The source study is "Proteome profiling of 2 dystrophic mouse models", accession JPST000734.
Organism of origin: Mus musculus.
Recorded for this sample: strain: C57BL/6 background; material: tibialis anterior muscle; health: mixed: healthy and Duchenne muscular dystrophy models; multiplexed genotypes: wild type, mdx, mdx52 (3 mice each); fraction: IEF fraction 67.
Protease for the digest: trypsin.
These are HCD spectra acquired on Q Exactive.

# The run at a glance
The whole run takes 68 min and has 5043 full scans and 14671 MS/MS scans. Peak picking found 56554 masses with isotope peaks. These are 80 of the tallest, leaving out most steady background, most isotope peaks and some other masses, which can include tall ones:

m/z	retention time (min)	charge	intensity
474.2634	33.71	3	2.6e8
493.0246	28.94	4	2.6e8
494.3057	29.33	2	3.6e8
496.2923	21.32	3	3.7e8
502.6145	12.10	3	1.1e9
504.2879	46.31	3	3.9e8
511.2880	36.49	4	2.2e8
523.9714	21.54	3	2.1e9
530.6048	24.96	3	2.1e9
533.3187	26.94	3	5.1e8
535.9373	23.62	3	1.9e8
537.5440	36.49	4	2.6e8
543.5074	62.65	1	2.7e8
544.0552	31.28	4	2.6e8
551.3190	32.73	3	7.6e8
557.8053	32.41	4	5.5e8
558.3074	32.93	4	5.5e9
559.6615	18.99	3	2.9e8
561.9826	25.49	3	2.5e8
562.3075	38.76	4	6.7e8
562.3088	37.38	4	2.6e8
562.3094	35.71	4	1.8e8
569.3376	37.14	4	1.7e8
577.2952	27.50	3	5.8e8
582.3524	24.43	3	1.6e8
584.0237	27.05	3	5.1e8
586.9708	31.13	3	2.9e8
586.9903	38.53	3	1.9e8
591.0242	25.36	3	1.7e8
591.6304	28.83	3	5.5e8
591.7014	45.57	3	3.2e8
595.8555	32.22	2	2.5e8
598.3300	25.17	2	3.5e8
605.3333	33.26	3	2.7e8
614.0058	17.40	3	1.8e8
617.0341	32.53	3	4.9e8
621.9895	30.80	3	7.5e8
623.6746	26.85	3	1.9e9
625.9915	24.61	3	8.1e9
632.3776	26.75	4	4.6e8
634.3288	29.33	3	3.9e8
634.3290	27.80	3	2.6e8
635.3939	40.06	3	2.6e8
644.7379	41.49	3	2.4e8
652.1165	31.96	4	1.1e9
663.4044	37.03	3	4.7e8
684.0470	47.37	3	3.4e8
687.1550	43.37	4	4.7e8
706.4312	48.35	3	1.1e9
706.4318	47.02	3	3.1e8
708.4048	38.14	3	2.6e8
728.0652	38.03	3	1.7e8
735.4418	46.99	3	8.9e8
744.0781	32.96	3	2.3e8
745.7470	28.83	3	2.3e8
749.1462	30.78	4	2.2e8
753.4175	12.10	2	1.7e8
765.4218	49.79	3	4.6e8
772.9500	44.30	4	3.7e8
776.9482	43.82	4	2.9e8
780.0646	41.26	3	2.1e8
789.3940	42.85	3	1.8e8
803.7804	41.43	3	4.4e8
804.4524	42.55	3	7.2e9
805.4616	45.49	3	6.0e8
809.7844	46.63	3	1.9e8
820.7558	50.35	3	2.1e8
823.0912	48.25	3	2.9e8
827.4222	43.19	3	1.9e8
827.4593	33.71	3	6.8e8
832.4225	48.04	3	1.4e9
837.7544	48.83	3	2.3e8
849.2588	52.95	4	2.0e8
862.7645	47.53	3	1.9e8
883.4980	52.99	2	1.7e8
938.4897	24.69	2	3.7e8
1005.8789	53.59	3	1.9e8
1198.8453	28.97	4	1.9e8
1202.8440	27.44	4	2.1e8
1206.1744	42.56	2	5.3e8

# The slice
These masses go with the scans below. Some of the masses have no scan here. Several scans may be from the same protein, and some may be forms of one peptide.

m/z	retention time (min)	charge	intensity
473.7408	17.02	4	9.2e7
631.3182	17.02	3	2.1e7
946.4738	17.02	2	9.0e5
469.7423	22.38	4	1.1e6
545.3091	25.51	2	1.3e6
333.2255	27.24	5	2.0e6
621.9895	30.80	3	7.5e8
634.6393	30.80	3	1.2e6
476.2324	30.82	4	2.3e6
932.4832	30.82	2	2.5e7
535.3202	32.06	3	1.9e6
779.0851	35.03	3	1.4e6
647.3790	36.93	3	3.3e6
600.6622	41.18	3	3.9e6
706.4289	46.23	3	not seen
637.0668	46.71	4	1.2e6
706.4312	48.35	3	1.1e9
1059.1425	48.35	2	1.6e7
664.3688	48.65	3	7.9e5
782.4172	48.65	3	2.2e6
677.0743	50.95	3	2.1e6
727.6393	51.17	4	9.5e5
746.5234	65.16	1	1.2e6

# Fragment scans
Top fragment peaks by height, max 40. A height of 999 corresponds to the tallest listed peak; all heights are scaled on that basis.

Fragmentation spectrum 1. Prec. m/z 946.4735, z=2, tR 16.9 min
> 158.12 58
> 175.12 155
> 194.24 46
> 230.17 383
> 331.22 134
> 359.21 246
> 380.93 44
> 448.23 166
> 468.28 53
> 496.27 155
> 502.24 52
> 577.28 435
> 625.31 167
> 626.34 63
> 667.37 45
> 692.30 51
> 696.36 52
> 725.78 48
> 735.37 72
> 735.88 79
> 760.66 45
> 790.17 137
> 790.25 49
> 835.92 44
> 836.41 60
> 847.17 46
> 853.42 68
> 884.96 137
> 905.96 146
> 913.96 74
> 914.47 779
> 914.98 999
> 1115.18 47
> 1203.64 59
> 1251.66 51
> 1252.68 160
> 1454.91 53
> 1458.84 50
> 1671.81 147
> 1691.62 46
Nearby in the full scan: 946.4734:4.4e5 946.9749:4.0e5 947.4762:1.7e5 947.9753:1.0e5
Ions assigned: 175.12 (y1 +R) | 448.23 (y3 +LC(+57.02)) | 577.28 (y4 +E) | 692.30 (y5 +D) | 359.21 (b1 +(+229.16)-E) | 496.27 (b2 +H) | 625.31 (b3 +E) | 696.36 (b4 +A) | 1203.64 (y8-CH4SO) | 331.22 (a1) | 468.28 (a2) | 914.47 (p-CH4SO(2+)) | 230.17 (cleaved tag) | 914.98 (p-CH4SO(2+) M+1)
Peptide call: (+229.16)-EHEAM(+15.99)K(+229.16)DELC(+57.02)R
ID confidence: near certain, 99%
Protein: Microfibrillar-associated protein 5 (Mfap5, Q9QZJ6)

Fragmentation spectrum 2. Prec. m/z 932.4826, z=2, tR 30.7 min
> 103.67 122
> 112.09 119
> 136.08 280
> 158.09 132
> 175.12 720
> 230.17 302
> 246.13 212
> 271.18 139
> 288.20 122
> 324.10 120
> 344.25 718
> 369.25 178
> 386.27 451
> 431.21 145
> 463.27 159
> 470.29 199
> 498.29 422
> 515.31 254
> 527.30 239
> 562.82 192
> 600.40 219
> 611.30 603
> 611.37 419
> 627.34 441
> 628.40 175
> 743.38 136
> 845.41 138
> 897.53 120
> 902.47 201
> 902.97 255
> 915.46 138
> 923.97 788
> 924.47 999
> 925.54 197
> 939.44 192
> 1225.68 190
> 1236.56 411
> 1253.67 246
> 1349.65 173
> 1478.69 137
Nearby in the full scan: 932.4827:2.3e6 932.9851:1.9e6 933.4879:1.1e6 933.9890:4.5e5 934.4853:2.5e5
Ions assigned: 175.12 (y1 +R) | 288.20 (y2 +I) | 611.30 (y4 +YC(+57.02)) | 939.44 (y7 +QAE) | 1236.56 (y10 +PAE) | 1349.65 (y11 +L) | 1478.69 (y12 +E) | 386.27 (b1 +(+229.16)-R) | 515.31 (b2 +E) | 628.40 (b3 +L) | 463.27 (b6(2+) +PAE) | 527.30 (b7(2+) +Q) | 562.82 (b8(2+) +A) | 1253.67 (b9 +E) | 627.34 (b9(2+)) | 158.09 (y1-NH3) | 271.18 (y2-NH3) | 431.21 (y3-NH3) | 498.29 (b2-NH3) | 611.37 (b3-NH3) | 600.40 (a3) | 1225.68 (a9) | 923.97 (p-NH3(2+)) | 324.10 (int. YC(+57.02)) | 112.09 (Imm-R-NH3) | 136.08 (Imm-Y) | 230.17 (cleaved tag) | 924.47 (p-NH3(2+) M+1)
Peptide call: (+229.16)-RELPAEQAEYC(+57.02)IR
ID confidence: near certain, 99%
Protein: Alpha-actinin-3 (Actn3, O88990)

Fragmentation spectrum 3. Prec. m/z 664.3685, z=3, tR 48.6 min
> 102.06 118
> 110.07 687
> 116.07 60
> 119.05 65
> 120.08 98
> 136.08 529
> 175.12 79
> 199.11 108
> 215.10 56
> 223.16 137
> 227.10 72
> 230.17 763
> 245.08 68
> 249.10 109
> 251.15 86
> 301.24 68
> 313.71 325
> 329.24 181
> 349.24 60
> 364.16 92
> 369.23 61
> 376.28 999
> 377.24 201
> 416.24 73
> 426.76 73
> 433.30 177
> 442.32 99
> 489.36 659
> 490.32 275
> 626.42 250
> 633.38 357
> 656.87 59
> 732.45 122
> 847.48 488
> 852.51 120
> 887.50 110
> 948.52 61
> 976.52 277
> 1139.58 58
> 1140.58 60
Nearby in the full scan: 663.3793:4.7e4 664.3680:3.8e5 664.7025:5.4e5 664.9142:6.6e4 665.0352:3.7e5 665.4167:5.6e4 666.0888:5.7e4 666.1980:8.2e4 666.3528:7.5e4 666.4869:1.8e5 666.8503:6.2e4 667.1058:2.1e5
Ions assigned: 376.28 (y1 +K(+229.16)) | 489.36 (y2 +I) | 626.42 (y3 +H) | 313.71 (y3(2+)) | 852.51 (y5 +PE) | 426.76 (y5(2+)) | 377.24 (b1 +(+229.16)-F) | 490.32 (b2 +L) | 633.38 (b3 +E(+14.02)) | 732.45 (b4 +V) | 847.48 (b5 +D) | 976.52 (b6 +E) | 1139.58 (b7 +Y) | 369.23 (y4-H2O(2+)) | 349.24 (a1) | 948.52 (a6) | 199.11 (int. PE-CO) | 215.10 (int. VD) | 223.16 (int. HI-CO) | 227.10 (int. PE) | 245.08 (int. DE) | 251.15 (int. HI) | 364.16 (int. PEH) | 102.06 (Imm-E) | 110.07 (Imm-H) | 120.08 (Imm-F) | 136.08 (Imm-Y) | 230.17 (cleaved tag) | 1140.58 (b7 M+1)
Peptide call: (+229.16)-FLE(+14.02)VDEYPEHIK(+229.16)
ID confidence: very likely, 90%
Protein: Ubiquitin carboxyl-terminal hydrolase 47 (Usp47, Q8BY87)

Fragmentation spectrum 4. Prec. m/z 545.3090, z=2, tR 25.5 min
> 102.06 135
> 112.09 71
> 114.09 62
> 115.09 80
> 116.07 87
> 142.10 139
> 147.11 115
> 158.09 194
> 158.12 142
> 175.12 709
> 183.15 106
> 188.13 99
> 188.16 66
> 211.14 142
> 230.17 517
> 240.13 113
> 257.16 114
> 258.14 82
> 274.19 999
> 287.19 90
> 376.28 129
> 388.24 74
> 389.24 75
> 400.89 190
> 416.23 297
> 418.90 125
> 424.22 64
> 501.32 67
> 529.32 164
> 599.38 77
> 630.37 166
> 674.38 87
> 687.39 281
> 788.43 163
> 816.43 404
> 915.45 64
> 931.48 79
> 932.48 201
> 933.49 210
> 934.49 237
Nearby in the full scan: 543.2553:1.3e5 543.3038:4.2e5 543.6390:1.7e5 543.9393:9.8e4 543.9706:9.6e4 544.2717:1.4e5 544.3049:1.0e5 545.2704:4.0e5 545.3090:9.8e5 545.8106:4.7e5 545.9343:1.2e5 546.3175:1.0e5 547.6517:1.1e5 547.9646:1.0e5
Ions assigned: 175.12 (y1 +R) | 274.19 (y2 +V) | 674.38 (y6) | 287.19 (b1 +(+229.16)-G) | 416.23 (b2 +E) | 529.32 (b3 +L) | 630.37 (b4 +T) | 687.39 (b5 +G) | 816.43 (b6 +E) | 158.09 (y1-NH3) | 257.16 (y2-NH3) | 388.24 (a2) | 501.32 (a3) | 788.43 (a6) | 102.06 (Imm-E) | 112.09 (Imm-R-NH3) | 230.17 (cleaved tag)
Peptide call: (+229.16)-GELTGEVR
ID confidence: likely, 75%
Close rivals: (+229.16)-GEITGEVR [long shot, 25%]
The sequence fits with Ile and with Leu.
Protein: Filamin-C (Flnc, Q8VHX6) (or a close relative)

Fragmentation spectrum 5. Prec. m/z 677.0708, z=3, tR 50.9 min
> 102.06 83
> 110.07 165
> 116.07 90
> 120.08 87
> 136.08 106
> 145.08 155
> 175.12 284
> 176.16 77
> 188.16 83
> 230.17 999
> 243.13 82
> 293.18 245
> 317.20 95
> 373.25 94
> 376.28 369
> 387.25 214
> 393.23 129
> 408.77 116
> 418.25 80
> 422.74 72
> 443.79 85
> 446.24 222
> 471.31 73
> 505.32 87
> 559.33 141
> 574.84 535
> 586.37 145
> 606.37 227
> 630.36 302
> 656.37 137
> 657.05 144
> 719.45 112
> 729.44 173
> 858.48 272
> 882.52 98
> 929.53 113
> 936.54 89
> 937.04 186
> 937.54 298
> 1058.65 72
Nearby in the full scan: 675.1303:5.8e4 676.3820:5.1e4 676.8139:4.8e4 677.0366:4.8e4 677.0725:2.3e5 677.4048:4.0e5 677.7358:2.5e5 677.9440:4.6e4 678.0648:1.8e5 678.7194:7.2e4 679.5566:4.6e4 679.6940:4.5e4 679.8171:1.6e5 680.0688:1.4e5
Ions assigned: 175.12 (y1 +R) | 408.77 (y5(2+)) | 1058.65 (y7 +LE) | 586.37 (y8(2+) +I) | 317.20 (b1 +(+229.16)-S) | 446.24 (b2 +E) | 559.33 (b3 +L) | 630.36 (b4 +A) | 729.44 (b5 +V) | 858.48 (b6 +E) | 418.25 (a2) | 102.06 (Imm-E) | 230.17 (cleaved tag)
Peptide call: (+229.16)-SELAVEILEK(+229.16)GQVR
ID confidence: near certain, 99%
Protein: Myomesin-1 (Myom1, Q62234)

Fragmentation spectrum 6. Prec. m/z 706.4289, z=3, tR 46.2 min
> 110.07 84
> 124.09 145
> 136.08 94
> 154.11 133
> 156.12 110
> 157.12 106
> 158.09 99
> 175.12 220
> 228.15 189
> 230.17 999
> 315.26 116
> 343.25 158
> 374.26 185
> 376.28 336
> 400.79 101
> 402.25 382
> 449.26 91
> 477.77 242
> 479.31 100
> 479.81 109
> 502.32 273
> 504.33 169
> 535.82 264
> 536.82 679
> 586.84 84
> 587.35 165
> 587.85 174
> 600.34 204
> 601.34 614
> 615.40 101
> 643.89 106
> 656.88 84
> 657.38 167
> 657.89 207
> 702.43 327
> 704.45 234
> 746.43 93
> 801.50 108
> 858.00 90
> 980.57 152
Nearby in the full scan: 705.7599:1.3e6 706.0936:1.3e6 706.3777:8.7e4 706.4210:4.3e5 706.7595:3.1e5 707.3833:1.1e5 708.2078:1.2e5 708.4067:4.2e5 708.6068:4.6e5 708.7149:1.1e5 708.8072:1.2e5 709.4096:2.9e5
Ions assigned: 376.28 (y1 +K(+229.16)) | 504.33 (y2 +Q) | 704.45 (y4 +SL) | 479.31 (b4(2+)) | 536.82 (b5(2+) +D) | 601.34 (b6(2+) +E) | 657.89 (b7(2+) +L) | 230.17 (cleaved tag) | 479.81 (b4(2+) M+1)
Peptide call: (+229.16)-K(+229.16)QLEDELVSLQK(+229.16)
ID confidence: near certain, 99%
Protein: Tropomyosin alpha-1 chain (Tpm1, P58771)

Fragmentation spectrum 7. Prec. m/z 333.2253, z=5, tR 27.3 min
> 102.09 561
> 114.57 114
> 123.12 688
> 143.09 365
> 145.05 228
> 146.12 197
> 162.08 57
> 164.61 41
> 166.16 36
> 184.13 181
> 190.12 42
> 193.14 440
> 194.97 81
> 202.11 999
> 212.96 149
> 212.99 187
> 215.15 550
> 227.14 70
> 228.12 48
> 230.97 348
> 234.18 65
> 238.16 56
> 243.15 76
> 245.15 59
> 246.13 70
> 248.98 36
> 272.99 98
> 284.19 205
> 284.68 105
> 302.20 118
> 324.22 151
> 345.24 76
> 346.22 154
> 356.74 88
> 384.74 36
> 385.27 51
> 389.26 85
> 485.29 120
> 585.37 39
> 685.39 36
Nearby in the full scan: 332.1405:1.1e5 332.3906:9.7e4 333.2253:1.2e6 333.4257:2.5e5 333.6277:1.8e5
Ions assigned: no ion series assigned
Peptide call: none found

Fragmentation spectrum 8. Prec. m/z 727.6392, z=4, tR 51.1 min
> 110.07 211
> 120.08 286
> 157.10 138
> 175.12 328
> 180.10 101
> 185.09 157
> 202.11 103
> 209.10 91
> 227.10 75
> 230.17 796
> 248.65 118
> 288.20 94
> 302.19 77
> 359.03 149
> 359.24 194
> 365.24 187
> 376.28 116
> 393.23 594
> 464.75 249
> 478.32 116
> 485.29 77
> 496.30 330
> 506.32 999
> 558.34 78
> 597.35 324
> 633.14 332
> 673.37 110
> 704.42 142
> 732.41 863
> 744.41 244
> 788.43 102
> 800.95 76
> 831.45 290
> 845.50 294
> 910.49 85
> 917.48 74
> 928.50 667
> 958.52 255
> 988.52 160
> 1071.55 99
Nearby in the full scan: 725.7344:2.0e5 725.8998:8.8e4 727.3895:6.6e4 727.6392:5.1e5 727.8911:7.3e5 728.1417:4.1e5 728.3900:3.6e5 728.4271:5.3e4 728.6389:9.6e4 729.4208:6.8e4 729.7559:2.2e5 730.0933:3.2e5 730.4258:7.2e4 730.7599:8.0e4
Ions assigned: 175.12 (y1 +R) | 288.20 (y2 +L) | 359.24 (y3 +A) | 496.30 (y4 +H) | 248.65 (y4(2+)) | 597.35 (y5 +T) | 744.41 (y6 +F) | 831.45 (y7 +S) | 928.50 (y8 +P) | 464.75 (y8(2+)) | 393.23 (b1 +(+229.16)-Y) | 506.32 (b2 +L) | 732.41 (b4 +PE) | 845.50 (b5 +L) | 910.49 (y8-H2O) | 365.24 (a1) | 478.32 (a2) | 704.42 (a4) | 157.10 (int. PS-CO) | 185.09 (int. PS) | 209.10 (int. HA) | 227.10 (int. PE) | 558.34 (int. AEK(+229.16)) | 673.37 (int. AEK(+229.16)D) | 110.07 (Imm-H) | 120.08 (Imm-F) | 230.17 (cleaved tag)
Peptide call: (+229.16)-YLPELM(+15.99)AEK(+229.16)DSLDPSFTHALR
ID confidence: near certain, 98%
Protein: KH domain-containing, RNA-binding, signal transduction-associated protein 3 (Khdrbs3, Q9R226)

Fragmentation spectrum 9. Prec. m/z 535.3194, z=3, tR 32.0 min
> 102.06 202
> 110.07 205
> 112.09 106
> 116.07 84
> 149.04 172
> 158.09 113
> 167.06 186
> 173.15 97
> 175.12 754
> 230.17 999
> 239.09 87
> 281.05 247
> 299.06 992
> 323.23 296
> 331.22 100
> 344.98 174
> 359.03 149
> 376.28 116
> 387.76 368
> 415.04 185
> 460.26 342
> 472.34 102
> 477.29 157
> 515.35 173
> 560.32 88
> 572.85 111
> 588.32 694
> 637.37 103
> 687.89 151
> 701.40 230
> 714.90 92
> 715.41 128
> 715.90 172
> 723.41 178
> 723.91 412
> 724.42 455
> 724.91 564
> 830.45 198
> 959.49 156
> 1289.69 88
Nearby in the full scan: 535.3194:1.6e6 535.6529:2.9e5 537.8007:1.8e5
Ions assigned: 376.28 (y1 +K(+229.16)) | 323.23 (y3(2+) +LR) | 387.76 (y4(2+) +E) | 637.37 (y8(2+)) | 331.22 (b1 +(+229.16)-T) | 588.32 (b3 +QE) | 701.40 (b4 +L) | 830.45 (b5 +E) | 959.49 (b6 +E) | 515.35 (y2-NH3) | 560.32 (a3) | 102.06 (Imm-E) | 112.09 (Imm-R-NH3) | 230.17 (cleaved tag)
Peptide call: (+229.16)-TQELEELRK(+229.16)
ID confidence: very likely, 90%
Close rivals: (+229.16)-TEQLEELRK(+229.16) [long shot, 10%]
The order of two neighbouring residues is in doubt.
Protein: Gamma-tubulin complex component 2 (Tubgcp2, Q921G8)

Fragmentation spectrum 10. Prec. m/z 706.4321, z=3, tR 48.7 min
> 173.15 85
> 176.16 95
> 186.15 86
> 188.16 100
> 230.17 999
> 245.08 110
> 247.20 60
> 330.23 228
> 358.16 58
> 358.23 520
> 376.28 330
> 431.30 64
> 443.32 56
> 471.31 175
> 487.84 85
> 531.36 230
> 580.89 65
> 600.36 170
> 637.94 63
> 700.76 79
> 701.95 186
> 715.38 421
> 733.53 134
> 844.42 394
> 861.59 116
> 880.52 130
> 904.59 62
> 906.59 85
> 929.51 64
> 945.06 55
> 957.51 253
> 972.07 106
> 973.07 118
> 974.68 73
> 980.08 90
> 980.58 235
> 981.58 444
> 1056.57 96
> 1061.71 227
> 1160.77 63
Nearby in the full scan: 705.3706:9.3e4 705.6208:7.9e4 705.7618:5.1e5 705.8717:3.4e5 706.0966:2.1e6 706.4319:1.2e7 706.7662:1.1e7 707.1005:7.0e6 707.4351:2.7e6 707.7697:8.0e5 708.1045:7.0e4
Ions assigned: 376.28 (y1 +K(+229.16)) | 733.53 (y2 +K(+229.16)) | 861.59 (y3 +Q) | 431.30 (y3(2+)) | 974.68 (y4 +L) | 487.84 (y4(2+)) | 1061.71 (y5 +S) | 531.36 (y5(2+)) | 1160.77 (y6 +V) | 580.89 (y6(2+)) | 701.95 (y8(2+) +EL) | 880.52 (y11(2+) +LED) | 358.23 (b1 +(+229.16)-Q) | 471.31 (b2 +L) | 600.36 (b3 +E) | 715.38 (b4 +D) | 844.42 (b5 +E) | 957.51 (b6 +L) | 1056.57 (b7 +V) | 330.23 (a1) | 443.32 (a2) | 929.51 (a6) | 700.76 (p-NH3(3+)) | 245.08 (int. ED) | 358.16 (int. LED) | 230.17 (cleaved tag)
Peptide call: (+229.16)-QLEDELVSLQK(+229.16)K(+229.16)
ID confidence: near certain, 99%
Protein: Tropomyosin alpha-1 chain (Tpm1, P58771)

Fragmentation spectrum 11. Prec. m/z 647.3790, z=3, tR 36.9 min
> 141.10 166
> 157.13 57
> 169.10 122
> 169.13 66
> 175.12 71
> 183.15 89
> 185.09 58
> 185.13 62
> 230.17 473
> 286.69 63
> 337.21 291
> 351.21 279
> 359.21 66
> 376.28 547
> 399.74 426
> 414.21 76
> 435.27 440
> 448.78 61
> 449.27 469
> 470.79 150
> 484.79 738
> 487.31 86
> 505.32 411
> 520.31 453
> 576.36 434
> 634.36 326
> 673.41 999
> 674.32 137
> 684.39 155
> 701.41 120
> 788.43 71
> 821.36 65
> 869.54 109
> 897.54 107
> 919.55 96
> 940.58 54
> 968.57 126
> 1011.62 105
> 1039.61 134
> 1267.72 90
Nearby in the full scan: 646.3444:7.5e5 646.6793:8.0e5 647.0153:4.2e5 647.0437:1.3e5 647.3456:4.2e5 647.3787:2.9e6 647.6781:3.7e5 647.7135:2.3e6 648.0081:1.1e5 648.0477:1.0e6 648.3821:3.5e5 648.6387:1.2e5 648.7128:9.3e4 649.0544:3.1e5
Ions assigned: 376.28 (y1 +K(+229.16)) | 505.32 (y2 +E) | 576.36 (y3 +A) | 673.41 (y4 +P) | 337.21 (y4(2+)) | 788.43 (y5 +D) | 286.69 (b3(2+) +(+229.16)-RVS) | 701.41 (b4 +E) | 351.21 (b4(2+)) | 399.74 (b5(2+) +P) | 897.54 (b6 +V) | 449.27 (b6(2+)) | 968.57 (b7 +A) | 484.79 (b7(2+)) | 1039.61 (b8 +A) | 520.31 (b8(2+)) | 1267.72 (b10 +LD) | 634.36 (b10(2+)) | 487.31 (y2-H2O) | 684.39 (b4-NH3) | 869.54 (a6) | 940.58 (a7) | 1011.62 (a8) | 141.10 (int. PA-CO) | 157.13 (int. AL-CO) | 169.10 (int. PA) | 185.13 (int. AL) | 230.17 (cleaved tag)
Peptide call: (+229.16)-RVSEPVAALDPAEK(+229.16)
ID confidence: near certain, 99%
Protein: Myomesin-1 (Myom1, Q62234)

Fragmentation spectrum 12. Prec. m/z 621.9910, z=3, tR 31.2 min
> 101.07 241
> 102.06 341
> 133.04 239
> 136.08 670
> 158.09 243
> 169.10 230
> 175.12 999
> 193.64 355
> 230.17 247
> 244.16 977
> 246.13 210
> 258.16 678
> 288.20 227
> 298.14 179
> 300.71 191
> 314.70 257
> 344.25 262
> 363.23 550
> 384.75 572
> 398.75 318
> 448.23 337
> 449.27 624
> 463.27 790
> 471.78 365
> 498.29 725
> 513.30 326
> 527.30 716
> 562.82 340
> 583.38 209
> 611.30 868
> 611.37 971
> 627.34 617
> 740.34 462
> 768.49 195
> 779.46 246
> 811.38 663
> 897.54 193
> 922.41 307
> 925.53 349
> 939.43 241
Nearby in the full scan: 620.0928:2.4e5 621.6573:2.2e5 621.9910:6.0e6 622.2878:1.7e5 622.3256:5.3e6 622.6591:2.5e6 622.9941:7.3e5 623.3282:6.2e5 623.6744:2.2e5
Same neutral mass as scan 2, in a different charge state and at about the same time. The peaks in common include scan 2's b6(2+), b7(2+), b8(2+), b9(2+), y1, y2, y4 and y7.
Ions assigned: 175.12 (y1 +R) | 288.20 (y2 +I) | 448.23 (y3 +C(+57.02)) | 611.30 (y4 +Y) | 740.34 (y5 +E) | 811.38 (y6 +A) | 939.43 (y7 +Q) | 193.64 (b1(2+) +(+229.16)-R) | 258.16 (b2(2+) +E) | 314.70 (b3(2+) +L) | 363.23 (b4(2+) +P) | 398.75 (b5(2+) +A) | 925.53 (b6 +E) | 463.27 (b6(2+)) | 527.30 (b7(2+) +Q) | 562.82 (b8(2+) +A) | 627.34 (b9(2+) +E) | 158.09 (y1-NH3) | 922.41 (y7-NH3) | 498.29 (b2-NH3) | 611.37 (b3-NH3) | 779.46 (b5-NH3) | 897.54 (a6) | 169.10 (int. PA) | 298.14 (int. PAE) | 101.07 (Imm-Q) | 102.06 (Imm-E) | 133.04 (Imm-C(cam)) | 136.08 (Imm-Y) | 230.17 (cleaved tag)
Peptide call: (+229.16)-RELPAEQAEYC(+57.02)IR
ID confidence: near certain, 99%
Protein: Alpha-actinin-3 (Actn3, O88990)

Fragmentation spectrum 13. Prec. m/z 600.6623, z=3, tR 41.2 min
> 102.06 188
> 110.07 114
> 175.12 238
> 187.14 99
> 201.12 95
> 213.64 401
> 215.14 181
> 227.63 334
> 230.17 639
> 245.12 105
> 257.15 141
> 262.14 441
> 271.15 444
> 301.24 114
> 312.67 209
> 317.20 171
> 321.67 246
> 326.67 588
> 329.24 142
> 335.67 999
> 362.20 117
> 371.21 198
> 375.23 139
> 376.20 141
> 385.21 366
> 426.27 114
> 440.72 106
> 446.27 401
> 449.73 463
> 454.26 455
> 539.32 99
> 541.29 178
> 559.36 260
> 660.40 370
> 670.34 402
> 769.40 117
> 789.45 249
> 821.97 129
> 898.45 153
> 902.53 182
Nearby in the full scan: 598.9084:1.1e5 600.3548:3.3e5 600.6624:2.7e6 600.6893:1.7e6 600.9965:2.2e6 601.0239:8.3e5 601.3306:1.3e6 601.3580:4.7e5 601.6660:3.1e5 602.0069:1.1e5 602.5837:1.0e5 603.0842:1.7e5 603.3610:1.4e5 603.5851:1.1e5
Ions assigned: 175.12 (y1 +R) | 375.23 (y3 +LS) | 446.27 (y4 +A) | 559.36 (y5 +L) | 660.40 (y6 +T) | 789.45 (y7 +E) | 902.53 (y8 +L) | 317.20 (b1 +(+229.16)-S) | 454.26 (b2 +H) | 227.63 (b2(2+)) | 541.29 (b3 +S) | 271.15 (b3(2+)) | 670.34 (b4 +E) | 335.67 (b4(2+)) | 769.40 (b5 +V) | 385.21 (b5(2+)) | 898.45 (b6 +E) | 449.73 (b6(2+)) | 245.12 (y2-NH3) | 262.14 (b3-H2O(2+)) | 326.67 (b4-H2O(2+)) | 376.20 (b5-H2O(2+)) | 440.72 (b6-H2O(2+)) | 426.27 (a2) | 187.14 (int. TL-CO) | 201.12 (int. LS) | 215.14 (int. TL) | 102.06 (Imm-E) | 110.07 (Imm-H) | 230.17 (cleaved tag)
Peptide call: (+229.16)-SHSEVELETLALSR
ID confidence: near certain, 99%
Protein: Perilipin-5 (Plin5, Q8BVZ1)

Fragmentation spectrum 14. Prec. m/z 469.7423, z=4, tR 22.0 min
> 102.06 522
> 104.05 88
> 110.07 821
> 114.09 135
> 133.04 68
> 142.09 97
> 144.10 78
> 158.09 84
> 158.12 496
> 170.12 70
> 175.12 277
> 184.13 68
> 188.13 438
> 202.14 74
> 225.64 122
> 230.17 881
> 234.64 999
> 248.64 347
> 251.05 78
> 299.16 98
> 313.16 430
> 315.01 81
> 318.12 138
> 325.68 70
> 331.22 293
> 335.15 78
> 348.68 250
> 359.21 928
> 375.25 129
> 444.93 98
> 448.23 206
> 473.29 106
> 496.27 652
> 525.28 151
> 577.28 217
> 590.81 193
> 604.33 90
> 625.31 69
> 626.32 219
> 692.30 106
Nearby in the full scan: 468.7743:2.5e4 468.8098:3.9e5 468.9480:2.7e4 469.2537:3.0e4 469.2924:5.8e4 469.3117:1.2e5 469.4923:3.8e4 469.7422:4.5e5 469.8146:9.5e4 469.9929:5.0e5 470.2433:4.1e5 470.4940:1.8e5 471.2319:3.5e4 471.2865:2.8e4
Relative to scan 1, the neutral mass is about 15.99 Da lighter. Recurring here: that scan's b1, b2, b3, y1, y3, y4 and y5.
Ions assigned: 175.12 (y1 +R) | 335.15 (y2 +C(+57.02)) | 448.23 (y3 +L) | 577.28 (y4 +E) | 692.30 (y5 +D) | 525.28 (y6(2+) +K(+229.16)) | 590.81 (y7(2+) +M) | 626.32 (y8(2+) +A) | 359.21 (b1 +(+229.16)-E) | 496.27 (b2 +H) | 248.64 (b2(2+)) | 625.31 (b3 +E) | 313.16 (b3(2+)) | 348.68 (b4(2+) +A) | 158.09 (y1-NH3) | 318.12 (y2-NH3) | 331.22 (a1) | 473.29 (int. K(+229.16)D) | 604.33 (int. MK(+229.16)D) | 102.06 (Imm-E) | 104.05 (Imm-M) | 110.07 (Imm-H) | 133.04 (Imm-C(cam)) | 230.17 (cleaved tag)
Peptide call: (+229.16)-EHEAMK(+229.16)DELC(+57.02)R
ID confidence: near certain, 99%
Protein: Microfibrillar-associated protein 5 (Mfap5, Q9QZJ6)

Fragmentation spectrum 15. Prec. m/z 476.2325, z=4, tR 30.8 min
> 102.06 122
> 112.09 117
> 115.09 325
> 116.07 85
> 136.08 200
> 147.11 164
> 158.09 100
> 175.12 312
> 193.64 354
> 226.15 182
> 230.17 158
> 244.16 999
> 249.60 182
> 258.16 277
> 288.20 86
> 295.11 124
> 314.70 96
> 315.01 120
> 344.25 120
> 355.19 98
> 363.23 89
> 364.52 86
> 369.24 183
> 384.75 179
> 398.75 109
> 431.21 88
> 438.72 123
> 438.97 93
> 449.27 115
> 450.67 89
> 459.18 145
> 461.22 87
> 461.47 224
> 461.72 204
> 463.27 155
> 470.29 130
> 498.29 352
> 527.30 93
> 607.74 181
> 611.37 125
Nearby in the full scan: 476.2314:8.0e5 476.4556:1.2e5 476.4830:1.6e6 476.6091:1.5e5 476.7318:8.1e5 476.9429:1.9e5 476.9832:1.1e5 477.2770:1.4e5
Compared with scan 12, the neutral mass is about 37.95 Da heavier. Shared peaks include that scan's b2(2+), b3(2+), b4(2+), b5(2+), b6(2+), b7(2+), y1 and y2.
Ions assigned: 175.12 (y1 +R) | 288.20 (y2 +I) | 193.64 (b1(2+) +(+229.16)-R) | 258.16 (b2(2+) +E) | 314.70 (b3(2+) +L) | 363.23 (b4(2+) +P) | 398.75 (b5(2+) +A) | 463.27 (b6(2+) +E) | 527.30 (b7(2+) +Q) | 158.09 (y1-NH3) | 431.21 (y3-NH3) | 498.29 (b2-NH3) | 611.37 (b3-NH3) | 102.06 (Imm-E) | 112.09 (Imm-R-NH3) | 136.08 (Imm-Y) | 230.17 (cleaved tag)
Peptide call: (+229.16)-RELPAEQAEYC(+57.02)IR with a calcium ion in place of two protons (+37.947 Da); the site is not settled
ID confidence: very likely, 90%
Protein: Alpha-actinin-3 (Actn3, O88990)

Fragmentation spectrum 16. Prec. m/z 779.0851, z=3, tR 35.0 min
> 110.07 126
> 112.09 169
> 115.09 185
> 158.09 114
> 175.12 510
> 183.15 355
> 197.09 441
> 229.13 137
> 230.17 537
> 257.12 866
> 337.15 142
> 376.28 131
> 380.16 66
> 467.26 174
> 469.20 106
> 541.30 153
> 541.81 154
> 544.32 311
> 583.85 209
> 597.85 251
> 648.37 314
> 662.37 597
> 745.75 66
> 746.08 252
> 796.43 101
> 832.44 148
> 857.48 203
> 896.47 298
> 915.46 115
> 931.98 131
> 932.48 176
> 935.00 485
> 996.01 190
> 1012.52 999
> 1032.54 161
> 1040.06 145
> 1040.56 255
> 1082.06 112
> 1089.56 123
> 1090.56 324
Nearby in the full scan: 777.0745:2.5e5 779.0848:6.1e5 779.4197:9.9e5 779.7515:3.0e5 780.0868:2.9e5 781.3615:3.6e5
Ions assigned: 175.12 (y1 +R) | 544.32 (y5) | 915.46 (y10) | 1012.52 (y11 +P) | 541.30 (b6(2+)) | 597.85 (b7(2+) +L) | 662.37 (b8(2+) +E) | 796.43 (b12(2+)) | 896.47 (b14(2+) +AE) | 931.98 (b15(2+) +A) | 996.01 (b16(2+) +Q) | 158.09 (y1-NH3) | 469.20 (int. PGGGAE) | 112.09 (Imm-R-NH3) | 230.17 (cleaved tag) | 541.81 (b6(2+) M+1) | 932.48 (b15(2+) M+1)
Peptide call: (+229.16)-RPIPC(+57.02)K(+100.02)LEPGGGAEAQAVR
ID confidence: toss-up, 50%
Protein: Filamin-C (Flnc, Q8VHX6), if the peptide is right

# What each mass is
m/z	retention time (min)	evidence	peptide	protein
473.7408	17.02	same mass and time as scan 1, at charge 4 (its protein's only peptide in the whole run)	(+229.16)-EHEAM(+15.99)K(+229.16)DELC(+57.02)R	Mfap5 (rests on one peptide)
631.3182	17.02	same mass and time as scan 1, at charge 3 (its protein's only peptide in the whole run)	(+229.16)-EHEAM(+15.99)K(+229.16)DELC(+57.02)R	Mfap5 (rests on one peptide)
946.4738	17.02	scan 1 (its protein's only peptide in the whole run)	(+229.16)-EHEAM(+15.99)K(+229.16)DELC(+57.02)R	Mfap5 (rests on one peptide)
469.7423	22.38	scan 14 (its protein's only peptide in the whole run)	(+229.16)-EHEAMK(+229.16)DELC(+57.02)R	Mfap5 (rests on one peptide)
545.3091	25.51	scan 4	(+229.16)-GELTGEVR (I or L uncertain)	Flnc (or a close relative)
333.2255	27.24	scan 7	unknown	-
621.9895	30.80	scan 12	(+229.16)-RELPAEQAEYC(+57.02)IR	Actn3
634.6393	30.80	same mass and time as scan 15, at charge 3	(+229.16)-RELPAEQAEYC(+57.02)IR, carrying a calcium ion in place of two protons (+37.947 Da) at an undetermined site	Actn3
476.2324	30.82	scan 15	(+229.16)-RELPAEQAEYC(+57.02)IR and a calcium ion in place of two protons (+37.947 Da), position not fixed by the fragments	Actn3
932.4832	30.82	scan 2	(+229.16)-RELPAEQAEYC(+57.02)IR	Actn3
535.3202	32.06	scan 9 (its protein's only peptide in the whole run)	(+229.16)-TQELEELRK(+229.16)	Tubgcp2 (rests on one peptide)
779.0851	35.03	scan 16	(+229.16)-RPIPC(+57.02)K(+100.02)LEPGGGAEAQAVR (uncertain)	Flnc, if the peptide is right
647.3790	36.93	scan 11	(+229.16)-RVSEPVAALDPAEK(+229.16)	Myom1
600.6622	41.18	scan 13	(+229.16)-SHSEVELETLALSR	Plin5
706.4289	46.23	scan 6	(+229.16)-K(+229.16)QLEDELVSLQK(+229.16)	Tpm1
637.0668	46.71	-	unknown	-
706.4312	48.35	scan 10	(+229.16)-QLEDELVSLQK(+229.16)K(+229.16)	Tpm1
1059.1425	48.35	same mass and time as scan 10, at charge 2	(+229.16)-QLEDELVSLQK(+229.16)K(+229.16)	Tpm1
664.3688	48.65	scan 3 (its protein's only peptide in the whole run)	(+229.16)-FLE(+14.02)VDEYPEHIK(+229.16)	Usp47 (rests on one peptide)
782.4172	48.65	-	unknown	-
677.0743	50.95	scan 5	(+229.16)-SELAVEILEK(+229.16)GQVR	Myom1
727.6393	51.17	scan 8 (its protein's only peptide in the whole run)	(+229.16)-YLPELM(+15.99)AEK(+229.16)DSLDPSFTHALR	Khdrbs3 (rests on one peptide)
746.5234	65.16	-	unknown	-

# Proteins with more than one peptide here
- Scans 5 and 11: 2 peptides of Myomesin-1 (Myom1, Q62234). These scans cover residues 577-590 and 1230-1243 of its 1667 residues.
- Scans 6 and 10: 2 peptides of Tropomyosin alpha-1 chain (Tpm1, P58771). These scans cover residues 37-49 of its 284 residues.